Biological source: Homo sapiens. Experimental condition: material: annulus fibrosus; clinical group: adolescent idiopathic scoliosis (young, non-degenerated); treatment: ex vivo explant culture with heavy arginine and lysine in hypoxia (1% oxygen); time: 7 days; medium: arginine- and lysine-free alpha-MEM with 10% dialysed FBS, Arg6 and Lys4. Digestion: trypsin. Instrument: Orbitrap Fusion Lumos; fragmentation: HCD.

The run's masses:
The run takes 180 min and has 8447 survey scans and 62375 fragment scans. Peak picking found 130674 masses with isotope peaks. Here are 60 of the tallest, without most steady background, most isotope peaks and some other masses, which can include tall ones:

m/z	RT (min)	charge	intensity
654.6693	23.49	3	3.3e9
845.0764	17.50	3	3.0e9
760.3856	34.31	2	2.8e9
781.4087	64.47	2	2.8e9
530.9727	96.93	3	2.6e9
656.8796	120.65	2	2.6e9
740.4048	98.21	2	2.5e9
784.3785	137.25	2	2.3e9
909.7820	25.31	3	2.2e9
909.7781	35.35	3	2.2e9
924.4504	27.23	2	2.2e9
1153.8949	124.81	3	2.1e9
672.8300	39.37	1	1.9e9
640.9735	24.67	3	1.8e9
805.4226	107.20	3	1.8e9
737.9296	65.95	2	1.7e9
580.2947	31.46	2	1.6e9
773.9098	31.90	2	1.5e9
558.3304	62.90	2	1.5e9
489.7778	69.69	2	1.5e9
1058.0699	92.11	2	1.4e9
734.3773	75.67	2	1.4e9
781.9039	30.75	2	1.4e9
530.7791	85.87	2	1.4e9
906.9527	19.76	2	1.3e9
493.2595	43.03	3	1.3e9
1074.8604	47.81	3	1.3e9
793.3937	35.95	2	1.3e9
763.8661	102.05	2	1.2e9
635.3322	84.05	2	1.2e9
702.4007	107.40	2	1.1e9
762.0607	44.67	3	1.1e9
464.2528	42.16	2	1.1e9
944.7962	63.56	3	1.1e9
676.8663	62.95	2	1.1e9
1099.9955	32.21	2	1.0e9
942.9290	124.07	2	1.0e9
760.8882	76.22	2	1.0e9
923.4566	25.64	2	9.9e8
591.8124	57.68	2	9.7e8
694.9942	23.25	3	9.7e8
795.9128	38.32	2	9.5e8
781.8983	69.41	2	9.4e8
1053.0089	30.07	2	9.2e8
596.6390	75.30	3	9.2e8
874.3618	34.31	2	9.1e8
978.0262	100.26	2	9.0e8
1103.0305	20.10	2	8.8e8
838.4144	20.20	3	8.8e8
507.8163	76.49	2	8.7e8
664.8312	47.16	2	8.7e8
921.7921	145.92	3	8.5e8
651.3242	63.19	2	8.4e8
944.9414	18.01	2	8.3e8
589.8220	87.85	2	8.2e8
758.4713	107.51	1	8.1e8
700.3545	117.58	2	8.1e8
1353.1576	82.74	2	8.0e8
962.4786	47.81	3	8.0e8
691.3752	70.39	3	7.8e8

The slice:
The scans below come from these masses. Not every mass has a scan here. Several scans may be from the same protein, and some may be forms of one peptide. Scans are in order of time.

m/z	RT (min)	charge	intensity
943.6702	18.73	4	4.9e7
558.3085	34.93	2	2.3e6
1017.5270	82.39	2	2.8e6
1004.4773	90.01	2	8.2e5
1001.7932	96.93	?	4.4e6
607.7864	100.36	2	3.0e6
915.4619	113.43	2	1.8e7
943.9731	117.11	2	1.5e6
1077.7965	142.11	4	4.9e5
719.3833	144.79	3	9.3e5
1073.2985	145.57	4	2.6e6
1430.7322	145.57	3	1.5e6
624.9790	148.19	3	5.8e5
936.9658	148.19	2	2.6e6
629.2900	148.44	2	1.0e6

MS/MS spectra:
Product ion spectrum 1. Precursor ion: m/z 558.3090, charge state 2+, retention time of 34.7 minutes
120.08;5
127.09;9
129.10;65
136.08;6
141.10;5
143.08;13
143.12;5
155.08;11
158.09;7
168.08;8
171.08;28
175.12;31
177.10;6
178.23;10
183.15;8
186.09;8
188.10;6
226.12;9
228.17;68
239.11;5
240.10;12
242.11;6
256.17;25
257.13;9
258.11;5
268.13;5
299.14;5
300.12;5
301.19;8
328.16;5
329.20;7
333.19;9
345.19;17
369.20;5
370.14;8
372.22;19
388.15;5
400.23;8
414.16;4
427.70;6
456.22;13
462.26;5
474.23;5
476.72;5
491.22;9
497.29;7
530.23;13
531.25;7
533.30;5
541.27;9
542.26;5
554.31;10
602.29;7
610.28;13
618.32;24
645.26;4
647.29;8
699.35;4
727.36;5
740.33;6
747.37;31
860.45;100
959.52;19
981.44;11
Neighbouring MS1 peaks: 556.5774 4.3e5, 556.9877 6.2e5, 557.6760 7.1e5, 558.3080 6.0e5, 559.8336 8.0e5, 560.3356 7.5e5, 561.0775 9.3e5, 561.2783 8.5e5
Best match: [+57.0215]-VVIESLQDR (0.80)
Annotation:
m/z 175.12: y1 +R
m/z 618.32: y5
m/z 747.37: y6 +E
m/z 860.45: y7 +I
m/z 959.52: y8 +V
m/z 256.17: b2 +[+57.0215]-VV
m/z 158.09: y1-NH3
m/z 129.10: a1
m/z 228.17: a2

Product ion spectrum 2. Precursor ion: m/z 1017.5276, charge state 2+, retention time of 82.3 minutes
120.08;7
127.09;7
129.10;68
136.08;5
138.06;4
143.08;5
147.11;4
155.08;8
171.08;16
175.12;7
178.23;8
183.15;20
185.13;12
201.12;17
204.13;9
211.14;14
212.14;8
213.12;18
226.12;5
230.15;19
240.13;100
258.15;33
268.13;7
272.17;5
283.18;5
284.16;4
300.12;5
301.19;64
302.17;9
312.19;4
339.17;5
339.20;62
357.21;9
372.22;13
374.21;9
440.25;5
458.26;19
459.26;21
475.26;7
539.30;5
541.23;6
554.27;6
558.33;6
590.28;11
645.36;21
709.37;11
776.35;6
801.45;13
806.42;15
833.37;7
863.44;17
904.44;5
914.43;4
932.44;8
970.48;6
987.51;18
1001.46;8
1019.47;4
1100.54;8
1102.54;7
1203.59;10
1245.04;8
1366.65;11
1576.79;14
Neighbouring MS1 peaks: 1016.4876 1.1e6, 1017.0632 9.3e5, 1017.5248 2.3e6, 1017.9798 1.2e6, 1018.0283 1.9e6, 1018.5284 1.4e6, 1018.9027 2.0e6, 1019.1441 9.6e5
Best match: [+57.0215]-VTVTPIYTDGEGVSVSAPGK (0.70)
Annotation:
m/z 147.11: y1 +K
m/z 204.13: y2 +G
m/z 301.19: y3 +P
m/z 372.22: y4 +A
m/z 459.26: y5 +S
m/z 558.33: y6 +V
m/z 645.36: y7 +S
m/z 801.45: y9 +GV
m/z 987.51: y11 +GE
m/z 1102.54: y12 +D
m/z 1203.59: y13 +T
m/z 1366.65: y14 +Y
m/z 1576.79: y16 +PI
m/z 258.15: b2 +[+57.0215]-VT
m/z 357.21: b3 +V
m/z 458.26: b4 +T
m/z 283.18: y3-H2O
m/z 284.16: y3-NH3
m/z 240.13: b2-H2O
m/z 339.20: b3-H2O
m/z 440.25: b4-H2O
m/z 129.10: a1
m/z 230.15: a2
m/z 127.09: internal PG-CO
m/z 155.08: internal PG
m/z 183.15: internal PI-CO
m/z 201.12: internal TV
m/z 211.14: internal PI
m/z 226.12: internal APG
m/z 302.17: internal TVT
m/z 312.19: internal TPI
m/z 374.21: internal PIY
m/z 475.26: internal TPIY
m/z 590.28: internal PIYTD
m/z 136.08: imm(Y)

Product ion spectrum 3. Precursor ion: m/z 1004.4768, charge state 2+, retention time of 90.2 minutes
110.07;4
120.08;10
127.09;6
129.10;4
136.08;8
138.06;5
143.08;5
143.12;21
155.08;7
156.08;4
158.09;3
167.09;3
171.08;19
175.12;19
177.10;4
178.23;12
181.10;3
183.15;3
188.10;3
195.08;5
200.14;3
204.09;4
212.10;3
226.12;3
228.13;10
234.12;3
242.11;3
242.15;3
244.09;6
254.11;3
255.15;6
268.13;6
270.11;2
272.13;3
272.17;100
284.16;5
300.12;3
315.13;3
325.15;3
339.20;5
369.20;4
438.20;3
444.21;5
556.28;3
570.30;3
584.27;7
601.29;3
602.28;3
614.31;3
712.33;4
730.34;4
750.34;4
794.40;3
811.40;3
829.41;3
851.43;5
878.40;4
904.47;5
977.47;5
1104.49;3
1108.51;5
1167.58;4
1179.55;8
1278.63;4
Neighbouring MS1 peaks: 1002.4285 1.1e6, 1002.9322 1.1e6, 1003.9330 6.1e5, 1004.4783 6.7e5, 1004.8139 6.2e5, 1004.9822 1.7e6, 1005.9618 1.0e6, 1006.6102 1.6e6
Best match: [+57.0215]-IGTDGTQVAMVQFTDDPR (0.70)
Annotation:
m/z 175.12: y1 +R
m/z 272.17: y2 +P
m/z 750.34: y6
m/z 878.40: y7 +Q
m/z 977.47: y8 +V
m/z 1108.51: y9 +M
m/z 1179.55: y10 +A
m/z 1278.63: y11 +V
m/z 228.13: b2 +[+57.0215]-IG
m/z 444.21: b4 +TD
m/z 602.28: b6 +GT
m/z 730.34: b7 +Q
m/z 829.41: b8 +V
m/z 158.09: y1-NH3
m/z 255.15: y2-NH3
m/z 584.27: b6-H2O
m/z 712.33: b7-H2O
m/z 811.40: b8-H2O
m/z 143.12: a1
m/z 200.14: a2
m/z 120.08: imm(F)

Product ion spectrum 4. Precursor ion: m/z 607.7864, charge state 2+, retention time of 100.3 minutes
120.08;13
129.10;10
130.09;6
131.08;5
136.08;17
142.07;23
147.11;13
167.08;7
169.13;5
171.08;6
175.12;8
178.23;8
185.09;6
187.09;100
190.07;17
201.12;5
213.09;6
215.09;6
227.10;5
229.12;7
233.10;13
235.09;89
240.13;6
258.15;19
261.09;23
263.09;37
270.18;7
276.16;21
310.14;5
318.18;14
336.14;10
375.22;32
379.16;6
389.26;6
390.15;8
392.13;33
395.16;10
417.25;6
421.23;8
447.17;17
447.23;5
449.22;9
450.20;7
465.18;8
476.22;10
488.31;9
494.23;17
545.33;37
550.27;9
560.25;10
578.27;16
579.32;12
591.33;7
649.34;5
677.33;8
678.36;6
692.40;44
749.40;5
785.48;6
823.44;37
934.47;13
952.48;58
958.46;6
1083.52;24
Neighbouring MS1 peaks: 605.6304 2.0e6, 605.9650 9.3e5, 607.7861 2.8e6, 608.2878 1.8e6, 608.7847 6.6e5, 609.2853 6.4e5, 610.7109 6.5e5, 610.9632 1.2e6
Best match: MMEMFGLVEK (0.99)
Annotation:
m/z 147.11: y1 +K
m/z 276.16: y2 +E
m/z 375.22: y3 +V
m/z 488.31: y4 +L
m/z 545.33: y5 +G
m/z 692.40: y6 +F
m/z 823.44: y7 +M
m/z 952.48: y8 +E
m/z 1083.52: y9 +M
m/z 263.09: b2 +MM
m/z 392.13: b3 +E
m/z 129.10: y1-H2O
m/z 130.09: y1-NH3
m/z 258.15: y2-H2O
m/z 934.47: y8-H2O
m/z 235.09: a2
m/z 201.12: internal VE-CO
m/z 229.12: internal VE
m/z 233.10: internal ME-CO
m/z 261.09: internal ME
m/z 270.18: internal GLV
m/z 318.18: internal FGL
m/z 336.14: internal MFG
m/z 417.25: internal FGLV
m/z 449.22: internal MFGL
m/z 465.18: internal EMFG
m/z 120.08: imm(F)

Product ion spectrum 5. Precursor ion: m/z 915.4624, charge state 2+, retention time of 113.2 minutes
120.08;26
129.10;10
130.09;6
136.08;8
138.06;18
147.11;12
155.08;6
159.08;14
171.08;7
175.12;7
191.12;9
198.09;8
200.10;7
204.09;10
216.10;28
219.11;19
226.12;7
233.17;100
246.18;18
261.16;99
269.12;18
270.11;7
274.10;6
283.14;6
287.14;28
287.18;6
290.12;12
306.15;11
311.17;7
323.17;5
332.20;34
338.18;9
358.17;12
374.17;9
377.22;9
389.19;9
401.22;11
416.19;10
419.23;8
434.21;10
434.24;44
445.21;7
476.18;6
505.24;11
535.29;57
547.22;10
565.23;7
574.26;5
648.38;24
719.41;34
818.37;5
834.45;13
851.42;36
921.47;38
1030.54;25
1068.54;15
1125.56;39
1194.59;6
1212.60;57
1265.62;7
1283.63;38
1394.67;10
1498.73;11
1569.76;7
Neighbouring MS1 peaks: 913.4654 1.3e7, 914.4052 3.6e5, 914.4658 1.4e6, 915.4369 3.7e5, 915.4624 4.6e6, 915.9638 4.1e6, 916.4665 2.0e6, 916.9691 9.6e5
Best match: IFASQASGFSDALTGMVK (0.99)
Annotation:
m/z 147.11: y1 +K
m/z 246.18: y2 +V
m/z 377.22: y3 +M
m/z 434.24: y4 +G
m/z 535.29: y5 +T
m/z 648.38: y6 +L
m/z 719.41: y7 +A
m/z 834.45: y8 +D
m/z 921.47: y9 +S
m/z 1068.54: y10 +F
m/z 1125.56: y11 +G
m/z 1212.60: y12 +S
m/z 1283.63: y13 +A
m/z 1498.73: y15 +SQ
m/z 1569.76: y16 +A
m/z 261.16: b2 +IF
m/z 332.20: b3 +A
m/z 419.23: b4 +S
m/z 129.10: y1-H2O
m/z 130.09: y1-NH3
m/z 1194.59: y12-H2O
m/z 1265.62: y13-H2O
m/z 1394.67: y14-NH3
m/z 401.22: b4-H2O
m/z 233.17: a2
m/z 159.08: internal AS
m/z 191.12: internal FA-CO
m/z 198.09: internal SQ-H2O
m/z 200.10: internal QA
m/z 216.10: internal SQ
m/z 219.11: internal FA
m/z 269.12: internal ASQ-H2O
m/z 274.10: internal SDA
m/z 287.14: internal ASQ
m/z 290.12: internal TGM
m/z 306.15: internal FAS
m/z 358.17: internal ASQA
m/z 374.17: internal SQAS
m/z 389.19: internal TGMV
m/z 434.21: internal FASQ
m/z 120.08: imm(F)

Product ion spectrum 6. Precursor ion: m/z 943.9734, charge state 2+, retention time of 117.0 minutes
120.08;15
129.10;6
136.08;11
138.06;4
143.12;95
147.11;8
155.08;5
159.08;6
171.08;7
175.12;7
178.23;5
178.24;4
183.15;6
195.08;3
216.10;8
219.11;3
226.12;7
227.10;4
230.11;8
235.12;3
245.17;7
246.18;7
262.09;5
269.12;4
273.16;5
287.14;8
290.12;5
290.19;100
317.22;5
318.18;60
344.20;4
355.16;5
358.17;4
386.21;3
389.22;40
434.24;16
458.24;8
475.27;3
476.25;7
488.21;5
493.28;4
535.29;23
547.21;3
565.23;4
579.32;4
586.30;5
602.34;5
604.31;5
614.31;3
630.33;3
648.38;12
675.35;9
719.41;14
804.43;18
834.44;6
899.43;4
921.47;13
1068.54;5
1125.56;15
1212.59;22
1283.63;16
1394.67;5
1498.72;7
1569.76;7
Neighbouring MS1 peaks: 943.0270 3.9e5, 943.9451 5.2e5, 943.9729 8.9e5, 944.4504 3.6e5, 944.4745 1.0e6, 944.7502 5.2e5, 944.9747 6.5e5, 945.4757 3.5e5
Relative to scan 5, this peptide measures about 57.02 Da heavier. Shared peaks include scan 5's y8, y9, y10, y11, y12, y13, y15 and y16. Moved by the same mass: scan 5's b2 to 318.18, b3 to 389.22, b4 to 476.25.
Best match: [+57.0215]-IFASQASGFSDALTGMVK (0.70)
Annotation:
m/z 147.11: y1 +K
m/z 246.18: y2 +V
m/z 434.24: y4 +GM
m/z 535.29: y5 +T
m/z 648.38: y6 +L
m/z 719.41: y7 +A
m/z 834.44: y8 +D
m/z 921.47: y9 +S
m/z 1068.54: y10 +F
m/z 1125.56: y11 +G
m/z 1212.59: y12 +S
m/z 1283.63: y13 +A
m/z 1498.72: y15 +SQ
m/z 1569.76: y16 +A
m/z 318.18: b2 +[+57.0215]-IF
m/z 389.22: b3 +A
m/z 476.25: b4 +S
m/z 604.31: b5 +Q
m/z 675.35: b6 +A
m/z 129.10: y1-H2O
m/z 1394.67: y14-NH3
m/z 458.24: b4-H2O
m/z 586.30: b5-H2O
m/z 143.12: a1
m/z 290.19: a2
m/z 159.08: internal AS
m/z 216.10: internal SQ
m/z 219.11: internal FA
m/z 269.12: internal ASQ-H2O
m/z 287.14: internal ASQ
m/z 290.12: internal TGM
m/z 358.17: internal ASQA
m/z 120.08: imm(F)

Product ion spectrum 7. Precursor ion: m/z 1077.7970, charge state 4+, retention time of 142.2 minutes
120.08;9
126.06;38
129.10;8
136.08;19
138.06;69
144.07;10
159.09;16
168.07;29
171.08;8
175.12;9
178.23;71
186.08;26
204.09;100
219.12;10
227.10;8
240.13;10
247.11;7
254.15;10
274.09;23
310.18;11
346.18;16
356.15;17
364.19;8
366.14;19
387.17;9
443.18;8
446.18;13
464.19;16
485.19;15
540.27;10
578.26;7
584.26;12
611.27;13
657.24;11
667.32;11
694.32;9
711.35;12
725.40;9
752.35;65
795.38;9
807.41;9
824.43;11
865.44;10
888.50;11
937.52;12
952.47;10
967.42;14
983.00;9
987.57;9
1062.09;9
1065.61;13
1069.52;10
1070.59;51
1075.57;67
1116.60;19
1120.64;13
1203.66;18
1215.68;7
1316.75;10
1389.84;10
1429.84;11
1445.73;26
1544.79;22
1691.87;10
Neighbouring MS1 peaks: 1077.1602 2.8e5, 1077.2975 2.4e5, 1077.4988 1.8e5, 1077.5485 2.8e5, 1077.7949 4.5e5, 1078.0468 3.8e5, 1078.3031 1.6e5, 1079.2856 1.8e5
Best match: VTYMTAQGDPEEEVIGTVM[+15.9949]VPGSQNNLLLKPLLPDTEYK as its M+2 isotope (0.65) / VTYMTAQGDP[+15.9949]EEEVIGTVMVPGSQNNLLLKPLLPDTEYK as its M+2 isotope (0.25)
The peaks do not settle the modification site.
Annotation for the leading candidate:
m/z 310.18: y2 +YK
m/z 540.27: y4 +TE
m/z 752.35: y6 +PD
m/z 865.44: y7 +L
m/z 1075.57: y9 +PL
m/z 1203.66: y10 +K
m/z 1316.75: y11 +L
m/z 1429.84: y12 +L
m/z 1070.59: y19 2+
m/z 364.19: b3 +VTY
m/z 667.32: b6 +MTA
m/z 795.38: b7 +Q
m/z 967.42: b9 +GD
m/z 129.10: y1-H2O
m/z 1062.09: y19-NH3 2+
m/z 346.18: b3-H2O
m/z 578.26: b5-H2O
m/z 254.15: internal VPG
m/z 356.15: internal PEE
m/z 443.18: internal PDTE
m/z 485.19: internal PEEE
m/z 584.26: internal PEEEV
m/z 136.08: imm(Y)

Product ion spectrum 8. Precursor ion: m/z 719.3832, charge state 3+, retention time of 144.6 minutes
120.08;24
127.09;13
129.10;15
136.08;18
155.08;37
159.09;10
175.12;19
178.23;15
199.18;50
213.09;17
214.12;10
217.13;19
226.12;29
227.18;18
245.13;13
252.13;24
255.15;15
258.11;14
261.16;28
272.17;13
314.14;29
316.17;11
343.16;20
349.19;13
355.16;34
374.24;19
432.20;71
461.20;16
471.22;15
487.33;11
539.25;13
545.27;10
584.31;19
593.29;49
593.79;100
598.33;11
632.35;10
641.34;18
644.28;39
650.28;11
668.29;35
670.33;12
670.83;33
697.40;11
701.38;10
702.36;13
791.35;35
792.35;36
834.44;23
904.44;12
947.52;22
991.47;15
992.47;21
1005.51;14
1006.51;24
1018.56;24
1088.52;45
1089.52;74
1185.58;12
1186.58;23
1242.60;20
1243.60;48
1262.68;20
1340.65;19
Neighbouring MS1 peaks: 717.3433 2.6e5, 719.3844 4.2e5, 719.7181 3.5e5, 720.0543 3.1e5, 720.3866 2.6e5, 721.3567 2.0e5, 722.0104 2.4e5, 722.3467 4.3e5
Best match: ILPDTPQEPFALW[+31.9898]EILNK (0.40)
Annotation:
m/z 261.16: y2 +NK
m/z 374.24: y3 +L
m/z 487.33: y4 +I
m/z 834.44: y6 +W[+31.9898]E
m/z 947.52: y7 +L
m/z 1018.56: y8 +A
m/z 1262.68: y10 +PF
m/z 227.18: b2 +IL
m/z 129.10: y1-H2O
m/z 199.18: a2
m/z 120.08: imm(F)
m/z 159.09: imm(W)

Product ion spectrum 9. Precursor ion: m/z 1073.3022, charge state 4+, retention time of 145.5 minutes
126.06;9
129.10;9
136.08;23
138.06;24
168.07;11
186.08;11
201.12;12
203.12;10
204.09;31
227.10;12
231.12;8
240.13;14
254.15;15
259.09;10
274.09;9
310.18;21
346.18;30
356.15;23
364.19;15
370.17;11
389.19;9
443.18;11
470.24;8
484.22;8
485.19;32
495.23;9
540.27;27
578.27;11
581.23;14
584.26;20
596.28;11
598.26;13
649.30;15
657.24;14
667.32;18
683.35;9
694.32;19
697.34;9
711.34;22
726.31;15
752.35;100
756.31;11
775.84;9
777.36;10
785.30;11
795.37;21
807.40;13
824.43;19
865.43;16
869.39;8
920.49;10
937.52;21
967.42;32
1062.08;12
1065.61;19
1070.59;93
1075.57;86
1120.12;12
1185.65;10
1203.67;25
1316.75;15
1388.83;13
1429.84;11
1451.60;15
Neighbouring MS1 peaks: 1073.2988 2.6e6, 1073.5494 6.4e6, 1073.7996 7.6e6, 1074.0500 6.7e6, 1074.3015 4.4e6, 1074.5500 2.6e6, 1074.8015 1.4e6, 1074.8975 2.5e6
Best match: VTYMTAQGDPEEEVIGTVMVPGSQNNLLLKPLLPDTEYK (0.99)
Annotation:
m/z 310.18: y2 +YK
m/z 540.27: y4 +TE
m/z 752.35: y6 +PD
m/z 865.43: y7 +L
m/z 1075.57: y9 +PL
m/z 1203.67: y10 +K
m/z 1316.75: y11 +L
m/z 1429.84: y12 +L
m/z 1070.59: y19 2+
m/z 1120.12: y20 2+ +V
m/z 1185.65: y21 2+ +M
m/z 201.12: b2 +VT
m/z 364.19: b3 +Y
m/z 495.23: b4 +M
m/z 596.28: b5 +T
m/z 667.32: b6 +A
m/z 795.37: b7 +Q
m/z 967.42: b9 +GD
m/z 1451.60: b13
m/z 129.10: y1-H2O
m/z 1062.08: y19-NH3 2+
m/z 346.18: b3-H2O
m/z 578.27: b5-H2O
m/z 649.30: b6-H2O
m/z 777.36: b7-H2O
m/z 203.12: internal VM-CO
m/z 227.10: internal PE
m/z 231.12: internal VM
m/z 254.15: internal VPG
m/z 259.09: internal EE
m/z 356.15: internal PEE
m/z 370.17: internal PGSQ
m/z 389.19: internal GTVM
m/z 443.18: internal PDTE
m/z 484.22: internal PGSQN
m/z 485.19: internal PEEE
m/z 584.26: internal PEEEV
m/z 598.26: internal PGSQNN
m/z 697.34: internal PEEEVI
m/z 136.08: imm(Y)

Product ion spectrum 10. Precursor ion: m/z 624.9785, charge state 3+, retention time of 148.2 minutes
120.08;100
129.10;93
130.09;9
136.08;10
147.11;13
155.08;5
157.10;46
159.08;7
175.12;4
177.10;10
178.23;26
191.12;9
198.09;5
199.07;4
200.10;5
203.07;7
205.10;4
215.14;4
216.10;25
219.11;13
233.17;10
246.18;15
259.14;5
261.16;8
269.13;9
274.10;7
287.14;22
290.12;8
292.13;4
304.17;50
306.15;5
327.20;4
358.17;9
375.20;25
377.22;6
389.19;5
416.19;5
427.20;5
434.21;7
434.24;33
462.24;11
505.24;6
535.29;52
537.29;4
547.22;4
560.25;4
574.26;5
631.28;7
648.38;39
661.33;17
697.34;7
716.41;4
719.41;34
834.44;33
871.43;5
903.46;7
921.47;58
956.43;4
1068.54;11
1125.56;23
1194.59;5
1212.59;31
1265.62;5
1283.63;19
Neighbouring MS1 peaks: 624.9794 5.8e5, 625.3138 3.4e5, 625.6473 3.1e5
Against scan 5, this peptide measures about 43.00 Da heavier. Shared peaks include scan 5's y6, y7, y8, y9, y10, y11, y12 and y13. Shifted by that mass: that scan's b2 to 304.17, b3 to 375.20, b4 to 462.24.
Best match: [+43.0058]-IFASQASGFSDALTGMVK (0.90)
Annotation:
m/z 147.11: y1 +K
m/z 246.18: y2 +V
m/z 377.22: y3 +M
m/z 434.24: y4 +G
m/z 535.29: y5 +T
m/z 648.38: y6 +L
m/z 719.41: y7 +A
m/z 834.44: y8 +D
m/z 921.47: y9 +S
m/z 1068.54: y10 +F
m/z 1125.56: y11 +G
m/z 1212.59: y12 +S
m/z 1283.63: y13 +A
m/z 157.10: b1 +[+43.0058]-I
m/z 304.17: b2 +F
m/z 375.20: b3 +A
m/z 462.24: b4 +S
m/z 661.33: b6 +QA
m/z 130.09: y1-NH3
m/z 259.14: y5-H2O 2+
m/z 903.46: y9-H2O
m/z 1194.59: y12-H2O
m/z 1265.62: y13-H2O
m/z 697.34: y14-H2O 2+
m/z 129.10: a1
m/z 159.08: internal AS
m/z 177.10: internal GF-CO
m/z 191.12: internal FA-CO
m/z 198.09: internal SQ-H2O
m/z 200.10: internal QA
m/z 203.07: internal SD
m/z 205.10: internal GF
m/z 215.14: internal LT
m/z 216.10: internal SQ
m/z 219.11: internal FA
m/z 269.13: internal ASQ-H2O
m/z 274.10: internal SDA
m/z 287.14: internal ASQ
m/z 290.12: internal TGM
m/z 292.13: internal SGF
m/z 306.15: internal FAS
m/z 358.17: internal ASQA
m/z 389.19: internal TGMV
m/z 434.21: internal FASQ
m/z 120.08: imm(F)

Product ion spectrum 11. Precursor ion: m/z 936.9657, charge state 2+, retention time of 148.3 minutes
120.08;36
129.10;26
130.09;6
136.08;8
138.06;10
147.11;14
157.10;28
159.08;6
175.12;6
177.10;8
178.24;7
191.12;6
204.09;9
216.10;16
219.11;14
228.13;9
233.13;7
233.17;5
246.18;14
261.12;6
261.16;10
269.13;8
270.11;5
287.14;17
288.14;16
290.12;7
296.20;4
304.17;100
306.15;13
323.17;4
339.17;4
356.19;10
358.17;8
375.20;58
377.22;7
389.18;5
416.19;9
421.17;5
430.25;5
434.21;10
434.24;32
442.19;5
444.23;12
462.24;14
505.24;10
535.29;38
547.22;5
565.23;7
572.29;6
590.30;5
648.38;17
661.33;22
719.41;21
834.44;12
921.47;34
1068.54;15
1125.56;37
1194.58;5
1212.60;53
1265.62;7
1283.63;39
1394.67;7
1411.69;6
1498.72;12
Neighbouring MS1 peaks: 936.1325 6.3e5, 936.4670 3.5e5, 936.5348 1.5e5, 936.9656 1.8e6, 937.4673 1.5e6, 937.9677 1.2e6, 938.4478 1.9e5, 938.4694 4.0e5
Same neutral mass as scan 10, at another charge and at about the same time. Shared peaks include scan 10's y6, y7, y8, y9, y10, y11, y12 and y13.
Best match: [+43.0058]-IFASQASGFSDALTGMVK (0.90)
Annotation:
m/z 147.11: y1 +K
m/z 246.18: y2 +V
m/z 377.22: y3 +M
m/z 434.24: y4 +G
m/z 535.29: y5 +T
m/z 648.38: y6 +L
m/z 719.41: y7 +A
m/z 834.44: y8 +D
m/z 921.47: y9 +S
m/z 1068.54: y10 +F
m/z 1125.56: y11 +G
m/z 1212.60: y12 +S
m/z 1283.63: y13 +A
m/z 1411.69: y14 +Q
m/z 1498.72: y15 +S
m/z 157.10: b1 +[+43.0058]-I
m/z 304.17: b2 +F
m/z 375.20: b3 +A
m/z 462.24: b4 +S
m/z 590.30: b5 +Q
m/z 661.33: b6 +A
m/z 130.09: y1-NH3
m/z 1194.58: y12-H2O
m/z 1265.62: y13-H2O
m/z 1394.67: y14-NH3
m/z 444.23: b4-H2O
m/z 572.29: b5-H2O
m/z 129.10: a1
m/z 159.08: internal AS
m/z 191.12: internal FA-CO
m/z 216.10: internal SQ
m/z 219.11: internal FA
m/z 269.13: internal ASQ-H2O
m/z 287.14: internal ASQ
m/z 288.14: internal FAS-H2O
m/z 290.12: internal TGM
m/z 306.15: internal FAS
m/z 358.17: internal ASQA
m/z 389.18: internal TGMV
m/z 421.17: internal FSDA
m/z 434.21: internal FASQ
m/z 120.08: imm(F)

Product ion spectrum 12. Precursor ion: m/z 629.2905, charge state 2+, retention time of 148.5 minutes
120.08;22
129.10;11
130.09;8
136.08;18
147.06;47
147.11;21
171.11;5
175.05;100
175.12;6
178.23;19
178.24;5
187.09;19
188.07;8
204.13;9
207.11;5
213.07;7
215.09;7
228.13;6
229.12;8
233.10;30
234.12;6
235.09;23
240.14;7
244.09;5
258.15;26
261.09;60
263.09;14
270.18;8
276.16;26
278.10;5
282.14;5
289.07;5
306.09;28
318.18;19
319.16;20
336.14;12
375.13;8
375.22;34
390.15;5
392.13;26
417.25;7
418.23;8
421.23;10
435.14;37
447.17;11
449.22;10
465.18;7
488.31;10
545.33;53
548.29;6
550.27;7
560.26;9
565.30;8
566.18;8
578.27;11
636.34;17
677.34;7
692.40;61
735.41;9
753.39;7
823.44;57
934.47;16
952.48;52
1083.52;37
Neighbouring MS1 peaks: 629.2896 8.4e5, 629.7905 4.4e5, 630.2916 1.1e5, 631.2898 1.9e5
Relative to scan 4, this peptide measures about 43.01 Da heavier. Shared peaks include scan 4's y2, y3, y4, y5, y6, y7, y8 and y9. Moved by the same mass: that scan's b2 to 306.09, b3 to 435.14.
Best match: [+43.0058]-MMEMFGLVEK (0.90)
Annotation:
m/z 147.11: y1 +K
m/z 276.16: y2 +E
m/z 375.22: y3 +V
m/z 488.31: y4 +L
m/z 545.33: y5 +G
m/z 692.40: y6 +F
m/z 823.44: y7 +M
m/z 952.48: y8 +E
m/z 1083.52: y9 +M
m/z 175.05: b1 +[+43.0058]-M
m/z 306.09: b2 +M
m/z 435.14: b3 +E
m/z 566.18: b4 +M
m/z 129.10: y1-H2O
m/z 130.09: y1-NH3
m/z 258.15: y2-H2O
m/z 934.47: y8-H2O
m/z 147.06: a1
m/z 278.10: a2
m/z 171.11: internal GL
m/z 229.12: internal VE
m/z 233.10: internal ME-CO
m/z 261.09: internal ME
m/z 270.18: internal GLV
m/z 318.18: internal FGL
m/z 336.14: internal MFG
m/z 392.13: internal MEM
m/z 417.25: internal FGLV
m/z 449.22: internal MFGL
m/z 465.18: internal EMFG
m/z 120.08: imm(F)

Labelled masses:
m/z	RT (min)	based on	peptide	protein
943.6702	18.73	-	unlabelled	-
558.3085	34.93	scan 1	[+57.0215]-VVIESLQDR (uncertain)	COL14A1, if the peptide is right
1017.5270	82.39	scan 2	[+57.0215]-VTVTPIYTDGEGVSVSAPGK (uncertain)	COL14A1, if the peptide is right
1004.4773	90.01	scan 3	[+57.0215]-IGTDGTQVAMVQFTDDPR (uncertain)	COL14A1, if the peptide is right
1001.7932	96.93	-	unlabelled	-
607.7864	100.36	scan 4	MMEMFGLVEK	COL14A1
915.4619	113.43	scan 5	IFASQASGFSDALTGMVK	COL14A1
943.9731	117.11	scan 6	[+57.0215]-IFASQASGFSDALTGMVK (uncertain)	COL14A1, if the peptide is right
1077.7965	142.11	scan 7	VTYMTAQGDPEEEVIGTVM[+15.9949]VPGSQNNLLLKPLLPDTEYK as its M+2 isotope (site uncertain)	COL14A1
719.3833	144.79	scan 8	ILPDTPQEPFALW[+31.9898]EILNK (only a guess)	COL14A1, if the peptide is right
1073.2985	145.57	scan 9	VTYMTAQGDPEEEVIGTVMVPGSQNNLLLKPLLPDTEYK	COL14A1
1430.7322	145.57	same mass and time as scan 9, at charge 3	VTYMTAQGDPEEEVIGTVMVPGSQNNLLLKPLLPDTEYK	COL14A1
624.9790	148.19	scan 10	[+43.0058]-IFASQASGFSDALTGMVK	COL14A1
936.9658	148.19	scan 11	[+43.0058]-IFASQASGFSDALTGMVK	COL14A1
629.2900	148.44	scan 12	[+43.0058]-MMEMFGLVEK	COL14A1

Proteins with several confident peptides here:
- Scans 4, 5, 7, 9, 10, 11 and 12: 3 peptides of Collagen alpha-1(XIV) chain (COL14A1, Q05707). These scans cover residues 767-805, 899-916 and 1232-1241 of its 1796 residues. Scans 1, 2, 3, 6 and 8 may belong here too.